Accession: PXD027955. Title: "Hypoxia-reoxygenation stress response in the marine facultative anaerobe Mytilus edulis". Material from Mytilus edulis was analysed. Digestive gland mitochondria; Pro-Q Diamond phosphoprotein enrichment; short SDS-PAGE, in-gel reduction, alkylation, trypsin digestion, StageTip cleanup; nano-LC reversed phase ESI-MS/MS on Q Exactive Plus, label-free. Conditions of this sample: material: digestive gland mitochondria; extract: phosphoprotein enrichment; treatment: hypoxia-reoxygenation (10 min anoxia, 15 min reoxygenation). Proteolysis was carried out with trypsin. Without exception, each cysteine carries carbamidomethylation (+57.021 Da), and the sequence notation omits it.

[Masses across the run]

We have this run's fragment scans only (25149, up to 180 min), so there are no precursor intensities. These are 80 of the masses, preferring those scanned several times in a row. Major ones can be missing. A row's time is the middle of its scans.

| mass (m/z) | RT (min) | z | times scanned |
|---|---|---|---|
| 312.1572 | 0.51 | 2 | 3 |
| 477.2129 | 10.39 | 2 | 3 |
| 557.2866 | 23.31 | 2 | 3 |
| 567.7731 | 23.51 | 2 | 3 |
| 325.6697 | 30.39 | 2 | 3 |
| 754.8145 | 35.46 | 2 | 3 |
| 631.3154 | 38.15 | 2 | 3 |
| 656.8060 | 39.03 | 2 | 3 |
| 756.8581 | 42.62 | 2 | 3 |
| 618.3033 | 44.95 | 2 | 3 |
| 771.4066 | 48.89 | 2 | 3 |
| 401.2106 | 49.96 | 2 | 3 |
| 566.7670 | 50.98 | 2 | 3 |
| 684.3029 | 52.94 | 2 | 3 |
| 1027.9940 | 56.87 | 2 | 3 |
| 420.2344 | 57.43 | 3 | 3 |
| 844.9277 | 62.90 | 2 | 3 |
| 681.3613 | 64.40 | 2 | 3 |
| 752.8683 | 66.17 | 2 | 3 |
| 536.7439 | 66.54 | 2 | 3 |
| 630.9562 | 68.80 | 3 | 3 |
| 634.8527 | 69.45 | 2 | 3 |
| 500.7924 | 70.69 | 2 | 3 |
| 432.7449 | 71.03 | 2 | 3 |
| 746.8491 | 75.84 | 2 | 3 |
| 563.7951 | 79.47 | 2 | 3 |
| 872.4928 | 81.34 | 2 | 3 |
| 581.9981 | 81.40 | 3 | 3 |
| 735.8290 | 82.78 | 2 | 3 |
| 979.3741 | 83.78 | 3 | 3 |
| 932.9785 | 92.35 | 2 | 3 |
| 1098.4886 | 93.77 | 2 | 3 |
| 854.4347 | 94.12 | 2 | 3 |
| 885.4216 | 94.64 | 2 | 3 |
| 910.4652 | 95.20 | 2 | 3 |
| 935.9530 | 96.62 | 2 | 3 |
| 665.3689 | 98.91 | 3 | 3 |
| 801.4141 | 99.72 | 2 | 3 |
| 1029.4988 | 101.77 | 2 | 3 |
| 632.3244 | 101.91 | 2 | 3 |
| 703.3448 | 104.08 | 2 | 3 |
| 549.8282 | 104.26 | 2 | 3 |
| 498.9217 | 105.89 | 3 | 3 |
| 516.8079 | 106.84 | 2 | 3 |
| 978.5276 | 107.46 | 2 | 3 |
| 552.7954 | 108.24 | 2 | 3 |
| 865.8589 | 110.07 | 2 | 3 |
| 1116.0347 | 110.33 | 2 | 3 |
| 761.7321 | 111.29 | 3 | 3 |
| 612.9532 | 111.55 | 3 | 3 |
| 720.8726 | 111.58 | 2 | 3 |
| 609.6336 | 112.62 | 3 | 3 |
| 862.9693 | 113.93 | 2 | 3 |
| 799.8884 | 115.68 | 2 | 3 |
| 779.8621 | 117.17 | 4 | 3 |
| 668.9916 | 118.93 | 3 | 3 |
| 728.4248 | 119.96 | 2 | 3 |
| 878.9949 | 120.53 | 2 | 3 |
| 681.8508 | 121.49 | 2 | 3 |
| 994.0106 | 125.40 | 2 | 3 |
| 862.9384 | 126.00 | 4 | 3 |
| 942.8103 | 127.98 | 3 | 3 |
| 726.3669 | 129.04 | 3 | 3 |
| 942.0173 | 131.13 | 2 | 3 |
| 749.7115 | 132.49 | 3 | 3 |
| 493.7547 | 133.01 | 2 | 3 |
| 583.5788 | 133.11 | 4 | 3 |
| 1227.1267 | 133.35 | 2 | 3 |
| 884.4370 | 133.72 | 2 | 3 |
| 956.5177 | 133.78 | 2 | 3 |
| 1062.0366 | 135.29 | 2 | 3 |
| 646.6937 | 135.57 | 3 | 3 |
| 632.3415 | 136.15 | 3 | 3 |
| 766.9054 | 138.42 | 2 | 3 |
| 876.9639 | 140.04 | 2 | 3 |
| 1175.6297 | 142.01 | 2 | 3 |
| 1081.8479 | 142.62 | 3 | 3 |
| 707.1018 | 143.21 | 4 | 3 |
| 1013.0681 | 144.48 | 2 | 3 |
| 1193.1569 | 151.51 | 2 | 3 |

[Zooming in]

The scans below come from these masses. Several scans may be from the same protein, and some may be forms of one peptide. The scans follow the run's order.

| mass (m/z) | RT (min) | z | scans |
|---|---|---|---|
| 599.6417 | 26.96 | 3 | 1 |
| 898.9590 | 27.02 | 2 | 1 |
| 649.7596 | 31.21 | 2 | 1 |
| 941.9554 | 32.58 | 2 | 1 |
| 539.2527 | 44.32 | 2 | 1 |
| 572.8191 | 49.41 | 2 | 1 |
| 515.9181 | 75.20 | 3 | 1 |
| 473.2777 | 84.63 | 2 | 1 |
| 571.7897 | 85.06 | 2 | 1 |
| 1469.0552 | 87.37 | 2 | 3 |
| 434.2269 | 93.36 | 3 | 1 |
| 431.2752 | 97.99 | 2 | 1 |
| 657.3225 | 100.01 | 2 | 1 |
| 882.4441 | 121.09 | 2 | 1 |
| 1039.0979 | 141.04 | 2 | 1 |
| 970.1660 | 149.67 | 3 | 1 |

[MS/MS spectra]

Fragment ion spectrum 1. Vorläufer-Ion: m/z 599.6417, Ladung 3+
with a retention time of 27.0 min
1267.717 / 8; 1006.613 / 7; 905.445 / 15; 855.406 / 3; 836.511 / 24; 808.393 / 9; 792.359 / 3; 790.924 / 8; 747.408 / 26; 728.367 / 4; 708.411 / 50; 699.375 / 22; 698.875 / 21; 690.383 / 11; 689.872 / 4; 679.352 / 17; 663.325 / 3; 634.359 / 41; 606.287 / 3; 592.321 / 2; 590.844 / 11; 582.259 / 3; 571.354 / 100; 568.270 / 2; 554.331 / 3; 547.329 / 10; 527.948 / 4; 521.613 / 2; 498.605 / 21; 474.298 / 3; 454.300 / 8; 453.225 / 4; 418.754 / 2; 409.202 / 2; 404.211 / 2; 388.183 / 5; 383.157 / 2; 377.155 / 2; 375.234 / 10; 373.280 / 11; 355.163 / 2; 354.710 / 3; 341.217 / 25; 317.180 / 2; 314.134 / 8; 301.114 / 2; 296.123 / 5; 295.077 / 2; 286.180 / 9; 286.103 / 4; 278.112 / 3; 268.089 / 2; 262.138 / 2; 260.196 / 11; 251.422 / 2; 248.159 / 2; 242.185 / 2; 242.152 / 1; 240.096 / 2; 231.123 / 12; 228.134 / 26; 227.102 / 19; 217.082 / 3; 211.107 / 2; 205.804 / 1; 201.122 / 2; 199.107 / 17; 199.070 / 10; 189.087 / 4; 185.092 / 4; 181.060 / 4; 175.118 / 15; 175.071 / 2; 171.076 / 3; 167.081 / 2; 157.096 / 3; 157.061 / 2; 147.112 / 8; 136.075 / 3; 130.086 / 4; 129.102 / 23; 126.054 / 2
Annotation: 175.118: y1 +R, 375.234: y3 +TV, 474.298: y4 +V, 571.354: y5 +P, 286.180: y5++, 708.411: y6 +H, 354.710: y6++, 836.511: y7 +K, 418.754: y7++, 1006.613: y9 +GI, 547.329: y10++ +S, 590.844: y11++ +S, 1267.717: y12 +S, 634.359: y12++, 698.875: y13++ +E, 747.408: y14++ +P, 498.605: y14+++, 790.924: y15++ +S, 217.082: b2 +ES, 554.331: y5-NH3, 689.872: y13-H2O++, 199.070: b2-H2O, 286.103: b3-H2O, 383.157: b4-H2O, 189.087: a2, 157.061: int SS-H2O, 157.096: int SP-CO, 167.081: int SP-H2O, 175.071: int SS, 185.092: int SP, 199.107: int PE-CO, 201.122: int VT, 227.102: int PE, 242.185: int IK, 296.123: int SPE-H2O, 314.134: int SPE, 699.375: y13++ isotope
ID: ESSPESSSGIKHPVTVR (high)

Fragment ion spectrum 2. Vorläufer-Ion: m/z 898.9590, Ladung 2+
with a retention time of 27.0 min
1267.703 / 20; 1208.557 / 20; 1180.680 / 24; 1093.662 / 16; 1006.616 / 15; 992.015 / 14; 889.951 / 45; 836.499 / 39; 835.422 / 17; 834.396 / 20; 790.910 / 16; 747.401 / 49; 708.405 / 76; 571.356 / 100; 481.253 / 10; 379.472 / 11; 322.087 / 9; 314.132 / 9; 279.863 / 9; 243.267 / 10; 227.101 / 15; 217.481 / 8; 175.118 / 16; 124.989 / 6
Same neutral mass as scan 1, in a different charge state and at about the same time. Shared peaks include scan 1's y1, y5, y6, y7, y9, y12, y14++ and y15++.
Annotation: 175.118: y1 +R, 571.356: y5, 708.405: y6 +H, 836.499: y7 +K, 1006.616: y9 +GI, 1093.662: y10 +S, 1180.680: y11 +S, 1267.703: y12 +S, 747.401: y14++ +PE, 790.910: y15++ +S, 1208.557: b12-H2O, 889.951: p-H2O++, 227.101: int PE, 314.132: int SPE
ID: ESSPESSSGIKHPVTVR (high)

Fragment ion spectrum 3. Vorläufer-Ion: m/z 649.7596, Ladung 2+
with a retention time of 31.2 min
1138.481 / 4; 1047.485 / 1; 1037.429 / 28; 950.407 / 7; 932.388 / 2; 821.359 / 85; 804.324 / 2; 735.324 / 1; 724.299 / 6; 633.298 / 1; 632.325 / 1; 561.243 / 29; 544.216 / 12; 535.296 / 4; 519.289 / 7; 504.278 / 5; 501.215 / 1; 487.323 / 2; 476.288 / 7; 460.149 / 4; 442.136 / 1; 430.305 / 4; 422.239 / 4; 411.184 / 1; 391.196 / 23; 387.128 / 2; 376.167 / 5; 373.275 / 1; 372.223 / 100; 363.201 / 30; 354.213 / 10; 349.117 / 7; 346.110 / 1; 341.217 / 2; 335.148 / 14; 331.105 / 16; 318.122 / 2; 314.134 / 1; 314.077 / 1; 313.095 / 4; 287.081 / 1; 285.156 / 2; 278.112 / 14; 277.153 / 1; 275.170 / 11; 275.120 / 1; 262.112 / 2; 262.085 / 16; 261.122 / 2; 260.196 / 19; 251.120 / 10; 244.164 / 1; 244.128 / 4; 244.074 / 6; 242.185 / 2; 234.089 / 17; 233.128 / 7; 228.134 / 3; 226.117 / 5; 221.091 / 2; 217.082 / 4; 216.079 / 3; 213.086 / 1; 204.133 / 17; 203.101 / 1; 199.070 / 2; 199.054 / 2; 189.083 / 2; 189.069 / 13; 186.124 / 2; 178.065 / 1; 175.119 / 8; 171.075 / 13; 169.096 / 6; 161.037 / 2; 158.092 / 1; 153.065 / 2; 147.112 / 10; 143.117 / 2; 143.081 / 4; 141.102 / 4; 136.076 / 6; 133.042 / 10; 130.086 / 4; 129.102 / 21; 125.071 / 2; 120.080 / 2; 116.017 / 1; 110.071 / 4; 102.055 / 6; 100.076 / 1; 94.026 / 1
Annotation: 175.119: y1 +R, 335.148: y2 +C, 561.243: y4 +PE, 724.299: y5 +Y, 821.359: y6 +P, 411.184: y6++, 950.407: y7 +E, 1037.429: y8 +S, 1138.481: y9 +T, 262.085: b2 +CT, 349.117: b3 +S, 158.092: y1-NH3, 318.122: y2-NH3, 544.216: y4-NH3, 804.324: y6-NH3, 932.388: y7-H2O, 244.074: b2-H2O, 331.105: b3-H2O, 460.149: b4-H2O, 133.042: a1, 234.089: a2, 314.134: int SEP, 102.055: imm. E, 136.076: imm. Y
ID: CTSEPYPECR (high)

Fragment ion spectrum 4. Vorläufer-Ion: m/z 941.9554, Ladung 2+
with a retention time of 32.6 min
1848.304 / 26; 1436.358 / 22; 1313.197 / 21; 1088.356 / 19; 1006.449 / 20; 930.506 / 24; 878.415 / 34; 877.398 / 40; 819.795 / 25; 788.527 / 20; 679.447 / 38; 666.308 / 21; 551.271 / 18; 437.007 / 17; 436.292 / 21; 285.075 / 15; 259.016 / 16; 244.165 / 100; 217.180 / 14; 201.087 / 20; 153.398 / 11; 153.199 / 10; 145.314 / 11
Annotation: 244.165: y2 +PK, 679.447: y6, 201.087: b2 +AE, 436.292: int PPIK
ID: AEEQDNESHYPPIKPK with an M+1 precursor (low)

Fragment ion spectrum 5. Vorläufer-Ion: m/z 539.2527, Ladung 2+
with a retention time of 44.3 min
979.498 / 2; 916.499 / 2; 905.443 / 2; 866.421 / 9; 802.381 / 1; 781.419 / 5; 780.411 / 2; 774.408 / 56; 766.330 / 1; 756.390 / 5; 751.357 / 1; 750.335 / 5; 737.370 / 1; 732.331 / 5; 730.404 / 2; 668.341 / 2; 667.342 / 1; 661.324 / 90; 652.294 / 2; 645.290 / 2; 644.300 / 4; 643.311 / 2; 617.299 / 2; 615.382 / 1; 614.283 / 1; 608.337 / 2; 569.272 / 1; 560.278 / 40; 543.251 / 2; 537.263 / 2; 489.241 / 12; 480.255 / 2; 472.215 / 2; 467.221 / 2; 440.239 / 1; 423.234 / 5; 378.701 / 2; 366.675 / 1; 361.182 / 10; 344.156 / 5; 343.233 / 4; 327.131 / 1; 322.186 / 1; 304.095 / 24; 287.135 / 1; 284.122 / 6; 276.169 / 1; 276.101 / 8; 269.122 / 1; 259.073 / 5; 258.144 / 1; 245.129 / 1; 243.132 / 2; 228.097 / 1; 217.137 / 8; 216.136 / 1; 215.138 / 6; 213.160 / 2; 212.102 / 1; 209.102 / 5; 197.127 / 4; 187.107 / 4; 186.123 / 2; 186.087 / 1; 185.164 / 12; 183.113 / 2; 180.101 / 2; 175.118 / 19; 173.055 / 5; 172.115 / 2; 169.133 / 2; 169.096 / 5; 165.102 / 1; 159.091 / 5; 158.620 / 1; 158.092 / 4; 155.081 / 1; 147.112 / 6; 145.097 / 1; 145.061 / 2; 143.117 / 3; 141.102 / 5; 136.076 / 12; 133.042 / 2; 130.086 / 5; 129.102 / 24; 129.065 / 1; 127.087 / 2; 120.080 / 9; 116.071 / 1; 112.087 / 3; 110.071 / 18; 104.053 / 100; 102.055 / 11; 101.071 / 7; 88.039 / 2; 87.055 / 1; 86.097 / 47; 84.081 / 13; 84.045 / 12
Annotation: 175.118: y1 +R, 361.182: y3 +GE, 489.241: y4 +Q, 560.278: y5 +A, 661.324: y6 +T, 774.408: y7 +L, 905.443: y8 +M, 173.055: b2 +GD, 304.095: b3 +M, 158.092: y1-NH3, 287.135: y2-NH3, 344.156: y3-NH3, 472.215: y4-NH3, 543.251: y5-NH3, 643.311: y6-H2O, 644.300: y6-NH3, 756.390: y7-H2O, 378.701: y7-H2O++, 145.061: a2, 276.101: a3, 186.087: int QG, 197.127: int LT-H2O, 215.138: int LT, 217.137: int ML-CO, 245.129: int ML, 84.045: imm. E-H2O, 86.097: imm. L/I, 88.039: imm. D, 101.071: imm. Q, 102.055: imm. E, 104.053: imm. M, 112.087: imm. R-NH3
ID: GDMLTAQGER (fairly high)

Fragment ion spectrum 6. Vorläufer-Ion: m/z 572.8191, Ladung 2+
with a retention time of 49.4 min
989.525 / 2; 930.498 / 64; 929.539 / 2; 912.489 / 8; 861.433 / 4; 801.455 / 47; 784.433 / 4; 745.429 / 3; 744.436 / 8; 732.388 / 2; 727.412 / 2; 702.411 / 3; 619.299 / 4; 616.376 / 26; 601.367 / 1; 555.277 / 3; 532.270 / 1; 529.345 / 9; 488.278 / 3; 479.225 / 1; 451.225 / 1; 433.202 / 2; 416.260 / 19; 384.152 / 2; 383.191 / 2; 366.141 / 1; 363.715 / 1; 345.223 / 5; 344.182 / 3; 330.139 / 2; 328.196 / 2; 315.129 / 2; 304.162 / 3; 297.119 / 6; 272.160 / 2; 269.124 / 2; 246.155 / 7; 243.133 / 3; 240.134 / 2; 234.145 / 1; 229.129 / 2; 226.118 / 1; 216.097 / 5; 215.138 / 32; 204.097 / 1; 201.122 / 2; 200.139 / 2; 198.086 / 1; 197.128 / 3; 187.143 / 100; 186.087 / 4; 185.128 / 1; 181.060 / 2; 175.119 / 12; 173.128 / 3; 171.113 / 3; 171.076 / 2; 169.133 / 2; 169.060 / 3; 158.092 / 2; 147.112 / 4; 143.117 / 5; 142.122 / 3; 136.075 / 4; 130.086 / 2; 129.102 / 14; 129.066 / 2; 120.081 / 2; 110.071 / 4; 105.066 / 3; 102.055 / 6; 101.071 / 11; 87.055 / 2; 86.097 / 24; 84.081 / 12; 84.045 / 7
Annotation: 175.119: y1 +R, 246.155: y2 +A, 345.223: y3 +V, 416.260: y4 +A, 529.345: y5 +I, 616.376: y6 +S, 744.436: y7 +Q, 801.455: y8 +G, 930.498: y9 +E, 215.138: b2 +TL, 344.182: b3 +E, 158.092: y1-NH3, 229.129: y2-NH3, 328.196: y3-NH3, 727.412: y7-NH3, 363.715: y7-H2O++, 784.433: y8-NH3, 912.489: y9-H2O, 197.128: b2-H2O, 383.191: b4-H2O, 187.143: a2, 143.117: int AV-CO, 171.113: int AV, 173.128: int SI-CO, 185.128: int IA, 186.087: int GQ, 198.086: int QS-H2O, 201.122: int SI, 216.097: int QS, 243.133: int LE, 272.160: int SIA, 297.119: int EGQ-H2O, 315.129: int EGQ, 84.045: imm. E-H2O, 86.097: imm. L/I, 101.071: imm. Q, 102.055: imm. E
ID: TLEGQSIAVAR (high)

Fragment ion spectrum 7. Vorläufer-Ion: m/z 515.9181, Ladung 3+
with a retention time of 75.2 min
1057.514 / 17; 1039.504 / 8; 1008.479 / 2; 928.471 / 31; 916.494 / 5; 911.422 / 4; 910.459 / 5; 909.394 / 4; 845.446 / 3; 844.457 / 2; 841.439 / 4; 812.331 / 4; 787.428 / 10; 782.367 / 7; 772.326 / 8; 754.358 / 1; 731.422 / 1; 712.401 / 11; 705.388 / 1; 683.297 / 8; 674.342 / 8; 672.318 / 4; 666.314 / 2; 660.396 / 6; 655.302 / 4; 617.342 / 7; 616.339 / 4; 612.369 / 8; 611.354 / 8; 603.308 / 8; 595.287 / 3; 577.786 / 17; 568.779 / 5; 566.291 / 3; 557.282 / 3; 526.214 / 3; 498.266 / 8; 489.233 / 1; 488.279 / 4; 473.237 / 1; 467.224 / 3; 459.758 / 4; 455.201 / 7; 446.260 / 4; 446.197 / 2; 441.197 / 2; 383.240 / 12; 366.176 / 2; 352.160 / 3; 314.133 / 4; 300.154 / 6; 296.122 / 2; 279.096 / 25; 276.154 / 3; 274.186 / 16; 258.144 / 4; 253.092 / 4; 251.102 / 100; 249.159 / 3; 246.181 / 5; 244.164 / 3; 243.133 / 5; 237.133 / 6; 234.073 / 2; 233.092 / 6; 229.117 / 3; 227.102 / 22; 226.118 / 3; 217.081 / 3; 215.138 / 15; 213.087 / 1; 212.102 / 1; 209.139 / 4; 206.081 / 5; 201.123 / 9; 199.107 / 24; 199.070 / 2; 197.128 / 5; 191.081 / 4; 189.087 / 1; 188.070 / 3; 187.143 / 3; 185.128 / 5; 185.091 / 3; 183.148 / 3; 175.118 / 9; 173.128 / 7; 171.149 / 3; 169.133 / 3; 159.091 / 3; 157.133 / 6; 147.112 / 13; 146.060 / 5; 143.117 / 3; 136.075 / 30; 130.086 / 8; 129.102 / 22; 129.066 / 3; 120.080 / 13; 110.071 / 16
Annotation: 147.112: y1 +K, 246.181: y2 +V, 383.240: y3 +H, 498.266: y4 +D, 611.354: y5 +L, 712.401: y6 +T, 841.439: y7 +E, 928.471: y8 +S, 1057.514: y9 +E, 577.786: y10++ +P, 279.096: b2 +DY, 489.233: b4 +LP, 129.102: y1-H2O, 130.086: y1-NH3, 910.459: y8-H2O, 1039.504: y9-H2O, 568.779: y10-H2O++, 251.102: a2, 187.143: int TL-CO, 189.087: int ES-CO, 197.128: int TL-H2O, 199.070: int ES-H2O, 199.107: int PE-CO, 201.123: int LD-CO, 209.139: int HV-CO, 215.138: int TL, 217.081: int ES, 227.102: int PE, 229.117: int LD, 237.133: int HV, 253.092: int DH, 296.122: int PES-H2O, 314.133: int PES, 352.160: int DHV, 366.176: int LDH, 467.224: int TLDH, 110.071: imm. H, 136.075: imm. Y
ID: DYLPESETLDHVK (high)

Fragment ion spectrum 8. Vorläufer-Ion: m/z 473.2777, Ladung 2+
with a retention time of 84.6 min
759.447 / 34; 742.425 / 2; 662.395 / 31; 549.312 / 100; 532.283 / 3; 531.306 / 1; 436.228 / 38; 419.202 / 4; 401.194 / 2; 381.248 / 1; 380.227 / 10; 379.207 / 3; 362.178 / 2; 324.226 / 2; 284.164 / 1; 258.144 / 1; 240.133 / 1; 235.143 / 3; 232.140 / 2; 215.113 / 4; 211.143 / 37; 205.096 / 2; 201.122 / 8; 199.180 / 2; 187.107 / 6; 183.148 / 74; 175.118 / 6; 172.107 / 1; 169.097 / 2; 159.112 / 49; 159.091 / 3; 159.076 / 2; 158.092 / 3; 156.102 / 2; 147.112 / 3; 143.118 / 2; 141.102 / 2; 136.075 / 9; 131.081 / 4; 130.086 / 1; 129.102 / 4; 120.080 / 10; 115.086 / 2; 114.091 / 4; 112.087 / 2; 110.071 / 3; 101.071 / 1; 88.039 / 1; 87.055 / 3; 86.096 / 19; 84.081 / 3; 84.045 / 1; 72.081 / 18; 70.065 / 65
Annotation: 175.118: y1 +R, 232.140: y2 +G, 379.207: y3 +F, 436.228: y4 +G, 549.312: y5 +I, 662.395: y6 +I, 759.447: y7 +P, 380.227: y7++, 187.107: b2 +SV, 158.092: y1-NH3, 215.113: y2-NH3, 362.178: y3-NH3, 419.202: y4-NH3, 532.283: y5-NH3, 742.425: y7-NH3, 169.097: b2-H2O, 159.112: a2, 183.148: int PI-CO, 205.096: int GF, 211.143: int PI, 324.226: int PII, 381.248: int PIIG, 70.065: imm. P, 72.081: imm. V, 86.096: imm. L/I, 112.087: imm. R-NH3, 120.080: imm. F
ID: SVPIIGFGR (high)

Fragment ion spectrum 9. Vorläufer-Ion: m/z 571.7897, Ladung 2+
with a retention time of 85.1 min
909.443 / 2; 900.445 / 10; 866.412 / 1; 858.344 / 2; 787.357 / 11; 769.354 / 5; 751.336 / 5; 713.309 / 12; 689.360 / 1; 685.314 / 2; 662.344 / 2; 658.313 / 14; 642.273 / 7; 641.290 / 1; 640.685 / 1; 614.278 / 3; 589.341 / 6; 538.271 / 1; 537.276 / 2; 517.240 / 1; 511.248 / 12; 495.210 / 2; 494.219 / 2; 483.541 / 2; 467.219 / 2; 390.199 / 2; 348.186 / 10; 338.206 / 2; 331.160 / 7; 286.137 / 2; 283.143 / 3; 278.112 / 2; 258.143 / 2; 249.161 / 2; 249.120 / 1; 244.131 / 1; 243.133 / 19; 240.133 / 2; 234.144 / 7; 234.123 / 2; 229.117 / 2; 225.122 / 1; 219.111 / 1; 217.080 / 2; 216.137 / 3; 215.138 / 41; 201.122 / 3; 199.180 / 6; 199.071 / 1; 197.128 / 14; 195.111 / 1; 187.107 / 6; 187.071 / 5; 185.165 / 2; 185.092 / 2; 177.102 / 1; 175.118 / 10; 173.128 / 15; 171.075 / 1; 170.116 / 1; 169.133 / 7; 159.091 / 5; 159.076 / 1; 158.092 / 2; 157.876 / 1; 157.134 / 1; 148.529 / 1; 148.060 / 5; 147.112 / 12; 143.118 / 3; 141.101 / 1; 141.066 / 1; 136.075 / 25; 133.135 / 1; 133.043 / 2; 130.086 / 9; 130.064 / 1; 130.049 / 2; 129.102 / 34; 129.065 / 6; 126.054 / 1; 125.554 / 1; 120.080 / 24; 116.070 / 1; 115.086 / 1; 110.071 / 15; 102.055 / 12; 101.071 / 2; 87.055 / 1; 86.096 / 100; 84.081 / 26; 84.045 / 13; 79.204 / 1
Annotation: 147.112: y1 +K, 234.144: y2 +S, 348.186: y3 +N, 511.248: y4 +Y, 658.313: y5 +F, 787.357: y6 +E, 900.445: y7 +L, 243.133: b2 +EI, 129.102: y1-H2O, 130.086: y1-NH3, 331.160: y3-NH3, 494.219: y4-NH3, 641.290: y5-NH3, 769.354: y6-H2O, 225.122: b2-H2O, 338.206: b3-H2O, 102.055: a1, 215.138: a2, 278.112: int YN, 390.199: int LEF, 84.045: imm. E-H2O, 84.081: imm. K-NH3, 86.096: imm. L/I, 87.055: imm. N, 120.080: imm. F, 136.075: imm. Y
ID: EILEFYNSK (high)

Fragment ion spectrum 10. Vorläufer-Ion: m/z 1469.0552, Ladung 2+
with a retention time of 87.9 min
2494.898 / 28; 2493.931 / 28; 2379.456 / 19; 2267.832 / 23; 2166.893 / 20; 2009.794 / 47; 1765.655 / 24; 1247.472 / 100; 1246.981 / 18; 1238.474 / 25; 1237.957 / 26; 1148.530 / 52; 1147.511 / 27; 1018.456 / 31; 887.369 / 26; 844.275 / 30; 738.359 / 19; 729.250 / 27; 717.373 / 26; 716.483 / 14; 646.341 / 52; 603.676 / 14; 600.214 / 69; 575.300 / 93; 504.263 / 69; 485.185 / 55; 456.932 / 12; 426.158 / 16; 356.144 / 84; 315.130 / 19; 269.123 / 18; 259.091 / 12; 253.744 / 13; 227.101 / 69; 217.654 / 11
Annotation: no ion series assigned
ID: no peptide assigned

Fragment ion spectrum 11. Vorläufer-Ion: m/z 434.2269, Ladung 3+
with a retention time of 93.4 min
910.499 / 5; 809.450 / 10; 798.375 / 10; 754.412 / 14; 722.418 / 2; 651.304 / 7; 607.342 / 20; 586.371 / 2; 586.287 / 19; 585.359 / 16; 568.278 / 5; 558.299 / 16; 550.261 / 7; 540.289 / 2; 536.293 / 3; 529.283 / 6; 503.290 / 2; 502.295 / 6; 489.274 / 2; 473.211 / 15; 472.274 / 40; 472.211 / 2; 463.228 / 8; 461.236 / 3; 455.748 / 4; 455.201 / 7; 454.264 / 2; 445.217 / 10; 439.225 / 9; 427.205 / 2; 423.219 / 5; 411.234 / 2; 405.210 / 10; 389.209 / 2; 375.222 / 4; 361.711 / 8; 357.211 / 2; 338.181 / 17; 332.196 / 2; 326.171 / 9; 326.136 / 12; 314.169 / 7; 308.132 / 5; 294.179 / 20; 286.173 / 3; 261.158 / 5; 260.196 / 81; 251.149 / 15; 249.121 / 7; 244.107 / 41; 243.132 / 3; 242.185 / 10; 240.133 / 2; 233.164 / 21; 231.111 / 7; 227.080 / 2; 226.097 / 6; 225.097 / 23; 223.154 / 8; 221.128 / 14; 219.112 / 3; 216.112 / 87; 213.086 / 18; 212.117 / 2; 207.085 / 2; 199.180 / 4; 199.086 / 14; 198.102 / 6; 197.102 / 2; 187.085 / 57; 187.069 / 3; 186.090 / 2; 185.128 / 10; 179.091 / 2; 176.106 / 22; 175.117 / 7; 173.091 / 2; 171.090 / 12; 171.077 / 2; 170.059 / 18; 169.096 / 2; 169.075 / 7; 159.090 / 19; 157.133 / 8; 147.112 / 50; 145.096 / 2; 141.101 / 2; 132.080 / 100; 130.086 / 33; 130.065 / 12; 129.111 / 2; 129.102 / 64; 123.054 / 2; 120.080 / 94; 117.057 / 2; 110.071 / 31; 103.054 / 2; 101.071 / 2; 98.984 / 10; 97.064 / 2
Annotation: 147.112: y1 +K, 260.196: y2 +L, 375.222: y3 +D, 472.274: y4 +P, 585.359: y5 +L, 722.418: y6 +H, 361.711: y6++, 809.450: y7 +S, 910.499: y8 +T, 455.748: y8++, 529.283: y9++ +F, 244.107: b2 +GW, 129.102: y1-H2O, 130.086: y1-NH3, 242.185: y2-H2O, 357.211: y3-H2O, 454.264: y4-H2O, 226.097: b2-H2O, 216.112: a2, 197.102: int SH-CO, 207.085: int SH-H2O, 213.086: int PD, 221.128: int FT-CO, 223.154: int HL-CO, 225.097: int SH, 231.111: int FT-H2O, 249.121: int FT, 251.149: int HL, 326.171: int LPD, 338.181: int SHL, 439.225: int TSHL, 463.228: int HLPD, 473.211: int FTSH, 110.071: imm. H, 120.080: imm. F, 159.090: imm. W
ID: GWFTSHLPDLK (high)

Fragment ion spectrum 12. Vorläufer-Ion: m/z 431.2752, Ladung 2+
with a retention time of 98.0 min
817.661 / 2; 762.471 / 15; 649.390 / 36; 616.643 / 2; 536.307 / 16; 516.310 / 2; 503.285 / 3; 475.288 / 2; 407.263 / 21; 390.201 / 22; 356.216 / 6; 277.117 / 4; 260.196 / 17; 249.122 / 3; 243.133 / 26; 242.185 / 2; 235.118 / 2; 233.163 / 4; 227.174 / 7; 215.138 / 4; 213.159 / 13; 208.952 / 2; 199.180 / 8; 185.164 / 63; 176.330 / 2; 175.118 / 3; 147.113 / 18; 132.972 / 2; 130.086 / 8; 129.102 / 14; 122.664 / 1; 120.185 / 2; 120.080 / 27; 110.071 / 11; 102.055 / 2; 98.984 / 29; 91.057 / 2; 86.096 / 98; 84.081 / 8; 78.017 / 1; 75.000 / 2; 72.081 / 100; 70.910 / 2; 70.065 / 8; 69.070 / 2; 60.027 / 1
Annotation: no ion series assigned
ID: unassigned

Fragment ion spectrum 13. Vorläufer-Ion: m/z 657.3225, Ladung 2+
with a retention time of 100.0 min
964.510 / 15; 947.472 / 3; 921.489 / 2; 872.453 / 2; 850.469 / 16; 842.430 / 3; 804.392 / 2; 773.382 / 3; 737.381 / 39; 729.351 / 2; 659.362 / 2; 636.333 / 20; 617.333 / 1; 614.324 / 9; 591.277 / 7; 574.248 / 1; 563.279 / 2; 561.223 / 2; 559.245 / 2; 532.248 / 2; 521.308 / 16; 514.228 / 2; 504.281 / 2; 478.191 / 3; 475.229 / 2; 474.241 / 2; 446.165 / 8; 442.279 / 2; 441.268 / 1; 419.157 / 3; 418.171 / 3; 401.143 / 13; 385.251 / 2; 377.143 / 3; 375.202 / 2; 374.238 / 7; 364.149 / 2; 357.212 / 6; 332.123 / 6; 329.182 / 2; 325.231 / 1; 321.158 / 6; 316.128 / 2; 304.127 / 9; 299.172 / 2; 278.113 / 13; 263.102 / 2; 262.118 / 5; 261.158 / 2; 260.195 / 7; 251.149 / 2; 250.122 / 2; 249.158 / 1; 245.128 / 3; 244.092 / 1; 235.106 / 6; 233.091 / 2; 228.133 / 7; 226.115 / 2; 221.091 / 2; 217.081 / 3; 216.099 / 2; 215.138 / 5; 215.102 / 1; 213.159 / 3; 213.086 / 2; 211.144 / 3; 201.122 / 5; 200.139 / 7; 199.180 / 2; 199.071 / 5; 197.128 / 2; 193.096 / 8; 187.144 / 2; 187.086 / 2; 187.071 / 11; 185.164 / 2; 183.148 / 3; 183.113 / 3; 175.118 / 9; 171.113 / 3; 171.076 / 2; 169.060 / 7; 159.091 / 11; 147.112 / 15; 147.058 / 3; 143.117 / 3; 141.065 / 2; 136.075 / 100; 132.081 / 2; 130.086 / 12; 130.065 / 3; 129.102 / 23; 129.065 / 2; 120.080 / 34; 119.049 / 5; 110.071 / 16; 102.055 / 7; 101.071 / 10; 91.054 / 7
Annotation: 147.112: y1 +K, 260.195: y2 +L, 374.238: y3 +N, 521.308: y4 +F, 636.333: y5 +D, 737.381: y6 +T, 850.469: y7 +L, 964.510: y8 +N, 187.071: b2 +EG, 129.102: y1-H2O, 130.086: y1-NH3, 357.212: y3-NH3, 504.281: y4-NH3, 947.472: y8-NH3, 474.241: y8-NH3++, 169.060: b2-H2O, 332.123: b3-H2O, 446.165: b4-H2O, 559.245: b5-H2O, 102.055: a1, 187.144: int LT-CO, 193.096: int GY-CO, 197.128: int LT-H2O, 199.071: int TD-H2O, 200.139: int NL-CO, 215.138: int LT, 217.081: int TD, 221.091: int GY, 228.133: int NL, 235.106: int DF-CO, 262.118: int FN, 263.102: int DF, 278.113: int YN, 329.182: int NLT, 364.149: int TDF, 375.202: int FNL, 377.143: int DFN, 478.191: int TDFN, 120.080: imm. F, 136.075: imm. Y
ID: EGYNLTDFNLK (high)

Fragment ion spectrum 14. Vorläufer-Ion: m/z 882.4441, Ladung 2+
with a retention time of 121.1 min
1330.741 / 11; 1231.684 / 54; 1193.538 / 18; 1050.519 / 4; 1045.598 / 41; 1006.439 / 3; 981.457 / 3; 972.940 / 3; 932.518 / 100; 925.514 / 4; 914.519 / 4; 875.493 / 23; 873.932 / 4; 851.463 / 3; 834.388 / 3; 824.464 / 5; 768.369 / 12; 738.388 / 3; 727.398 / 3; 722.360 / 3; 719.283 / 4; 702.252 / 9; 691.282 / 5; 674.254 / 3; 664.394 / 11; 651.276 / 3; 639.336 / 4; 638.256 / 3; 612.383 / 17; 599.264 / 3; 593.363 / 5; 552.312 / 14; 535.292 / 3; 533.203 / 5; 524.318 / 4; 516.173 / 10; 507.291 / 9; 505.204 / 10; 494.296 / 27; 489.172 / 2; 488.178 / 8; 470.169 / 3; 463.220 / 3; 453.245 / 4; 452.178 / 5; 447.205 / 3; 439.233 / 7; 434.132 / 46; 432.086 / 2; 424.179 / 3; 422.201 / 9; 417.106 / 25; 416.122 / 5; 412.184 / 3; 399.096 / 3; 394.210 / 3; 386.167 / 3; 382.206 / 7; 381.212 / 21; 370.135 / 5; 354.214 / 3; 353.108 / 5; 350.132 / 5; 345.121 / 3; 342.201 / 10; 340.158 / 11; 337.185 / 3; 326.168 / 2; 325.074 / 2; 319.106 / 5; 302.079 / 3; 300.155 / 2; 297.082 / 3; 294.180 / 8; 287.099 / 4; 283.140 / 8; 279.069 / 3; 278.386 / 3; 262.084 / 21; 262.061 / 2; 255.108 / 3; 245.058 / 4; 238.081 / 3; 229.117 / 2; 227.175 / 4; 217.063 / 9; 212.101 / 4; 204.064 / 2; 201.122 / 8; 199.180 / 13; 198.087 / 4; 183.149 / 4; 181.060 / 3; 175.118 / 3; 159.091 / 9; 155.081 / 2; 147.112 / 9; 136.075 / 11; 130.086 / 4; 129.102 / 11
Annotation: 147.112: y1 +K, 294.180: y2 +F, 381.212: y3 +S, 494.296: y4 +L, 593.363: y5 +V, 664.394: y6 +A, 875.493: y8 +PN, 932.518: y9 +G, 1045.598: y10 +L, 1231.684: y11 +W, 1330.741: y12 +V, 262.084: b2 +M(+15.99)N, 319.106: b3 +G, 434.132: b4 +D, 533.203: b5 +V, 719.283: b6 +W, 129.102: y1-H2O, 130.086: y1-NH3, 914.519: y9-H2O, 198.087: b2-CH4SO, 245.058: b2-NH3, 255.108: b3-CH4SO, 302.079: b3-NH3, 370.135: b4-CH4SO, 416.122: b4-H2O, 417.106: b4-NH3, 516.173: b5-NH3, 702.252: b6-NH3, 768.369: b7-CH4SO, 505.204: a5, 691.282: a6, 873.932: p-NH3++, 155.081: int GP, 201.122: int LS, 212.101: int PN, 283.140: int PNA, 287.099: int NGD, 340.158: int GPNA, 382.206: int LGPN, 386.167: int NGDV, 159.091: imm. W
ID: M(+15.99)NGDVWLGPNAVLSFK (high)

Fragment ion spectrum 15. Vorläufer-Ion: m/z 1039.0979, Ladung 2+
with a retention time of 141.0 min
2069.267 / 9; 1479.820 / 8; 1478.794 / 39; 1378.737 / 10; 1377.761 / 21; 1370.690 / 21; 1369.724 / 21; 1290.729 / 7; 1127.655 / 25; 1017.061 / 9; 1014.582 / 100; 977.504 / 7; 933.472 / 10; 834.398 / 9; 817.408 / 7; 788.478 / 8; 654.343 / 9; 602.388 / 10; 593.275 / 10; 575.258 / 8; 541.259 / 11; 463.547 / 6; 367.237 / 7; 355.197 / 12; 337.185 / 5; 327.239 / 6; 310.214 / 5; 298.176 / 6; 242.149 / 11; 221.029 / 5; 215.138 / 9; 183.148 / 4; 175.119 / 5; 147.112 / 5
Annotation: 147.112: y1 +K, 602.388: y5, 788.478: y7 +SV, 1014.582: y9 +PE, 1127.655: y10 +I, 1290.729: y11 +Y, 1377.761: y12 +S, 1478.794: y13 +T, 367.237: b4-H2O, 215.138: int IT, 242.149: int QI, 541.259: int PESVQ, 654.343: int PESVQI
ID: IGITTLTSYIPESVQITLK (fairly high)

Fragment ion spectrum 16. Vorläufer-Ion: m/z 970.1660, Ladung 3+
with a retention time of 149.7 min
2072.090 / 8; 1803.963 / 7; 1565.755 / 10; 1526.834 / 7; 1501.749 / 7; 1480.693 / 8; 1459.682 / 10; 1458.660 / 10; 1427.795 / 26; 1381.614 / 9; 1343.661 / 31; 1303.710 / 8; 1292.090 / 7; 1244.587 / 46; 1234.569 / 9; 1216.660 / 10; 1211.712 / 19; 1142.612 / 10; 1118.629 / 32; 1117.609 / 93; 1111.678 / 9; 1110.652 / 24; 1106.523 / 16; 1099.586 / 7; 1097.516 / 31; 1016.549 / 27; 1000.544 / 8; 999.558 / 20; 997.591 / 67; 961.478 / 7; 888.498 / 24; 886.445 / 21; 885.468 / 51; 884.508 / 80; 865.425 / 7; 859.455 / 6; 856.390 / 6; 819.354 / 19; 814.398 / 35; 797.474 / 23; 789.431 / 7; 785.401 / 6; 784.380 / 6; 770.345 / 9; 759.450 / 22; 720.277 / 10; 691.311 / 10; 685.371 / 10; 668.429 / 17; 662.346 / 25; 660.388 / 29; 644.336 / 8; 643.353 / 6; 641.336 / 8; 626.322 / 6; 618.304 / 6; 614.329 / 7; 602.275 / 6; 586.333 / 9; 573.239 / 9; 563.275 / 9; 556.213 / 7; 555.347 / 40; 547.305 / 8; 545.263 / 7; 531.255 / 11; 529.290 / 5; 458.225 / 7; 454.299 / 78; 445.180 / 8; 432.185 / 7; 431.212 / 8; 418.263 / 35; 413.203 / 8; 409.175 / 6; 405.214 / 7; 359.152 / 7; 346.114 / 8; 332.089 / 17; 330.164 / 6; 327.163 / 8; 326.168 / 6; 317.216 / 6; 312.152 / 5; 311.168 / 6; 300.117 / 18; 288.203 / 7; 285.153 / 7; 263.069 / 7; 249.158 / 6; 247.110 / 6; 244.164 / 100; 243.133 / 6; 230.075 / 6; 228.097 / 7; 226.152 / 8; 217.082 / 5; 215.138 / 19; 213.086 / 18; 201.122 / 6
Annotation: 244.164: y2 +PK, 454.299: y4 +PL, 555.347: y5 +T, 668.429: y6 +I, 797.474: y7 +E, 884.508: y8 +S, 997.591: y9 +I, 1110.652: y10 +L, 1211.712: y11 +T, 1427.795: y13 +SE, 1526.834: y14 +V, 563.275: b6, 662.346: b7 +V, 1106.523: b11, 1234.569: b12 +Q, 1381.614: b13 +M(+15.99), 1480.693: b14 +V, 226.152: y2-H2O, 327.163: b4-H2O, 545.263: b6-H2O, 644.336: b7-H2O, 285.153: int QGV, 312.152: int ISE-H2O, 330.164: int ISE, 346.114: int CQG, 405.214: int SAFV, 431.212: int SETL, 445.180: int VCQG
ID: GISSAFVCQGVQM(+15.99)VSETLISEITPLPK with an M+1 precursor (high)

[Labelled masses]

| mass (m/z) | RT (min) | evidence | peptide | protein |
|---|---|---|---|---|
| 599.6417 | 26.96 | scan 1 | ESSPESSSGIKHPVTVR | L-2-hydroxyglutarate dehydrogenase, mitochondrial (A0A8S3TBA5) |
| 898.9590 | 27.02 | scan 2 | ESSPESSSGIKHPVTVR | L-2-hydroxyglutarate dehydrogenase, mitochondrial (A0A8S3TBA5) |
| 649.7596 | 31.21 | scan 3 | CTSEPYPECR | MRPS30 (A0A8S3SB90) |
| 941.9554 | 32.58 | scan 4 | AEEQDNESHYPPIKPK with an M+1 precursor (uncertain) | MRPS30 (A0A8S3SB90), if the peptide is right |
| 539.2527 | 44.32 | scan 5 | GDMLTAQGER | - |
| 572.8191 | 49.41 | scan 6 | TLEGQSIAVAR | PLIN2 (A0A8S3UGE5) |
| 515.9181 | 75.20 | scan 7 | DYLPESETLDHVK | Uncharacterized protein (A0A8S3T8K9) |
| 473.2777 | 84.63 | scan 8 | SVPIIGFGR | Uncharacterized protein (A0A8S3T8K9) |
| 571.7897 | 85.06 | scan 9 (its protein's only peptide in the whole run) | EILEFYNSK | Sodium/hydrogen exchanger (A0A8S3SG09) (rests on one peptide) |
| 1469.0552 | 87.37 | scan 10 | unknown | - |
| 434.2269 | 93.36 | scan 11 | GWFTSHLPDLK | Uncharacterized protein (A0A8S3T8K9) |
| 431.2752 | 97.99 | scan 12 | unknown | - |
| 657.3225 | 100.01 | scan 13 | EGYNLTDFNLK | L-2-hydroxyglutarate dehydrogenase, mitochondrial (A0A8S3TBA5) |
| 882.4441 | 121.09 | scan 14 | M(+15.99)NGDVWLGPNAVLSFK | L-2-hydroxyglutarate dehydrogenase, mitochondrial (A0A8S3TBA5) |
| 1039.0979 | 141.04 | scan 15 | IGITTLTSYIPESVQITLK | PLIN2 (A0A8S3UGE5) |
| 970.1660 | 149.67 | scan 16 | GISSAFVCQGVQM(+15.99)VSETLISEITPLPK with an M+1 precursor | SLC25A46 (A0A8S3SI59) |

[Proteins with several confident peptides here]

- Scans 1, 2, 13 and 14: 3 peptides of L-2-hydroxyglutarate dehydrogenase, mitochondrial (MEDL_41068, A0A8S3TBA5). These scans cover residues 167-183, 258-273 and 275-285 of its 569 residues.
- Scans 6 and 15: 2 peptides of PLIN2 (MEDL_52588, A0A8S3UGE5). These scans cover residues 255-265 and 273-291 of its 388 residues.
- Scans 7, 8 and 11: 3 peptides of Uncharacterized protein (MEDL_40719, A0A8S3T8K9). These scans cover residues 155-167, 183-193 and 228-236 of its 264 residues.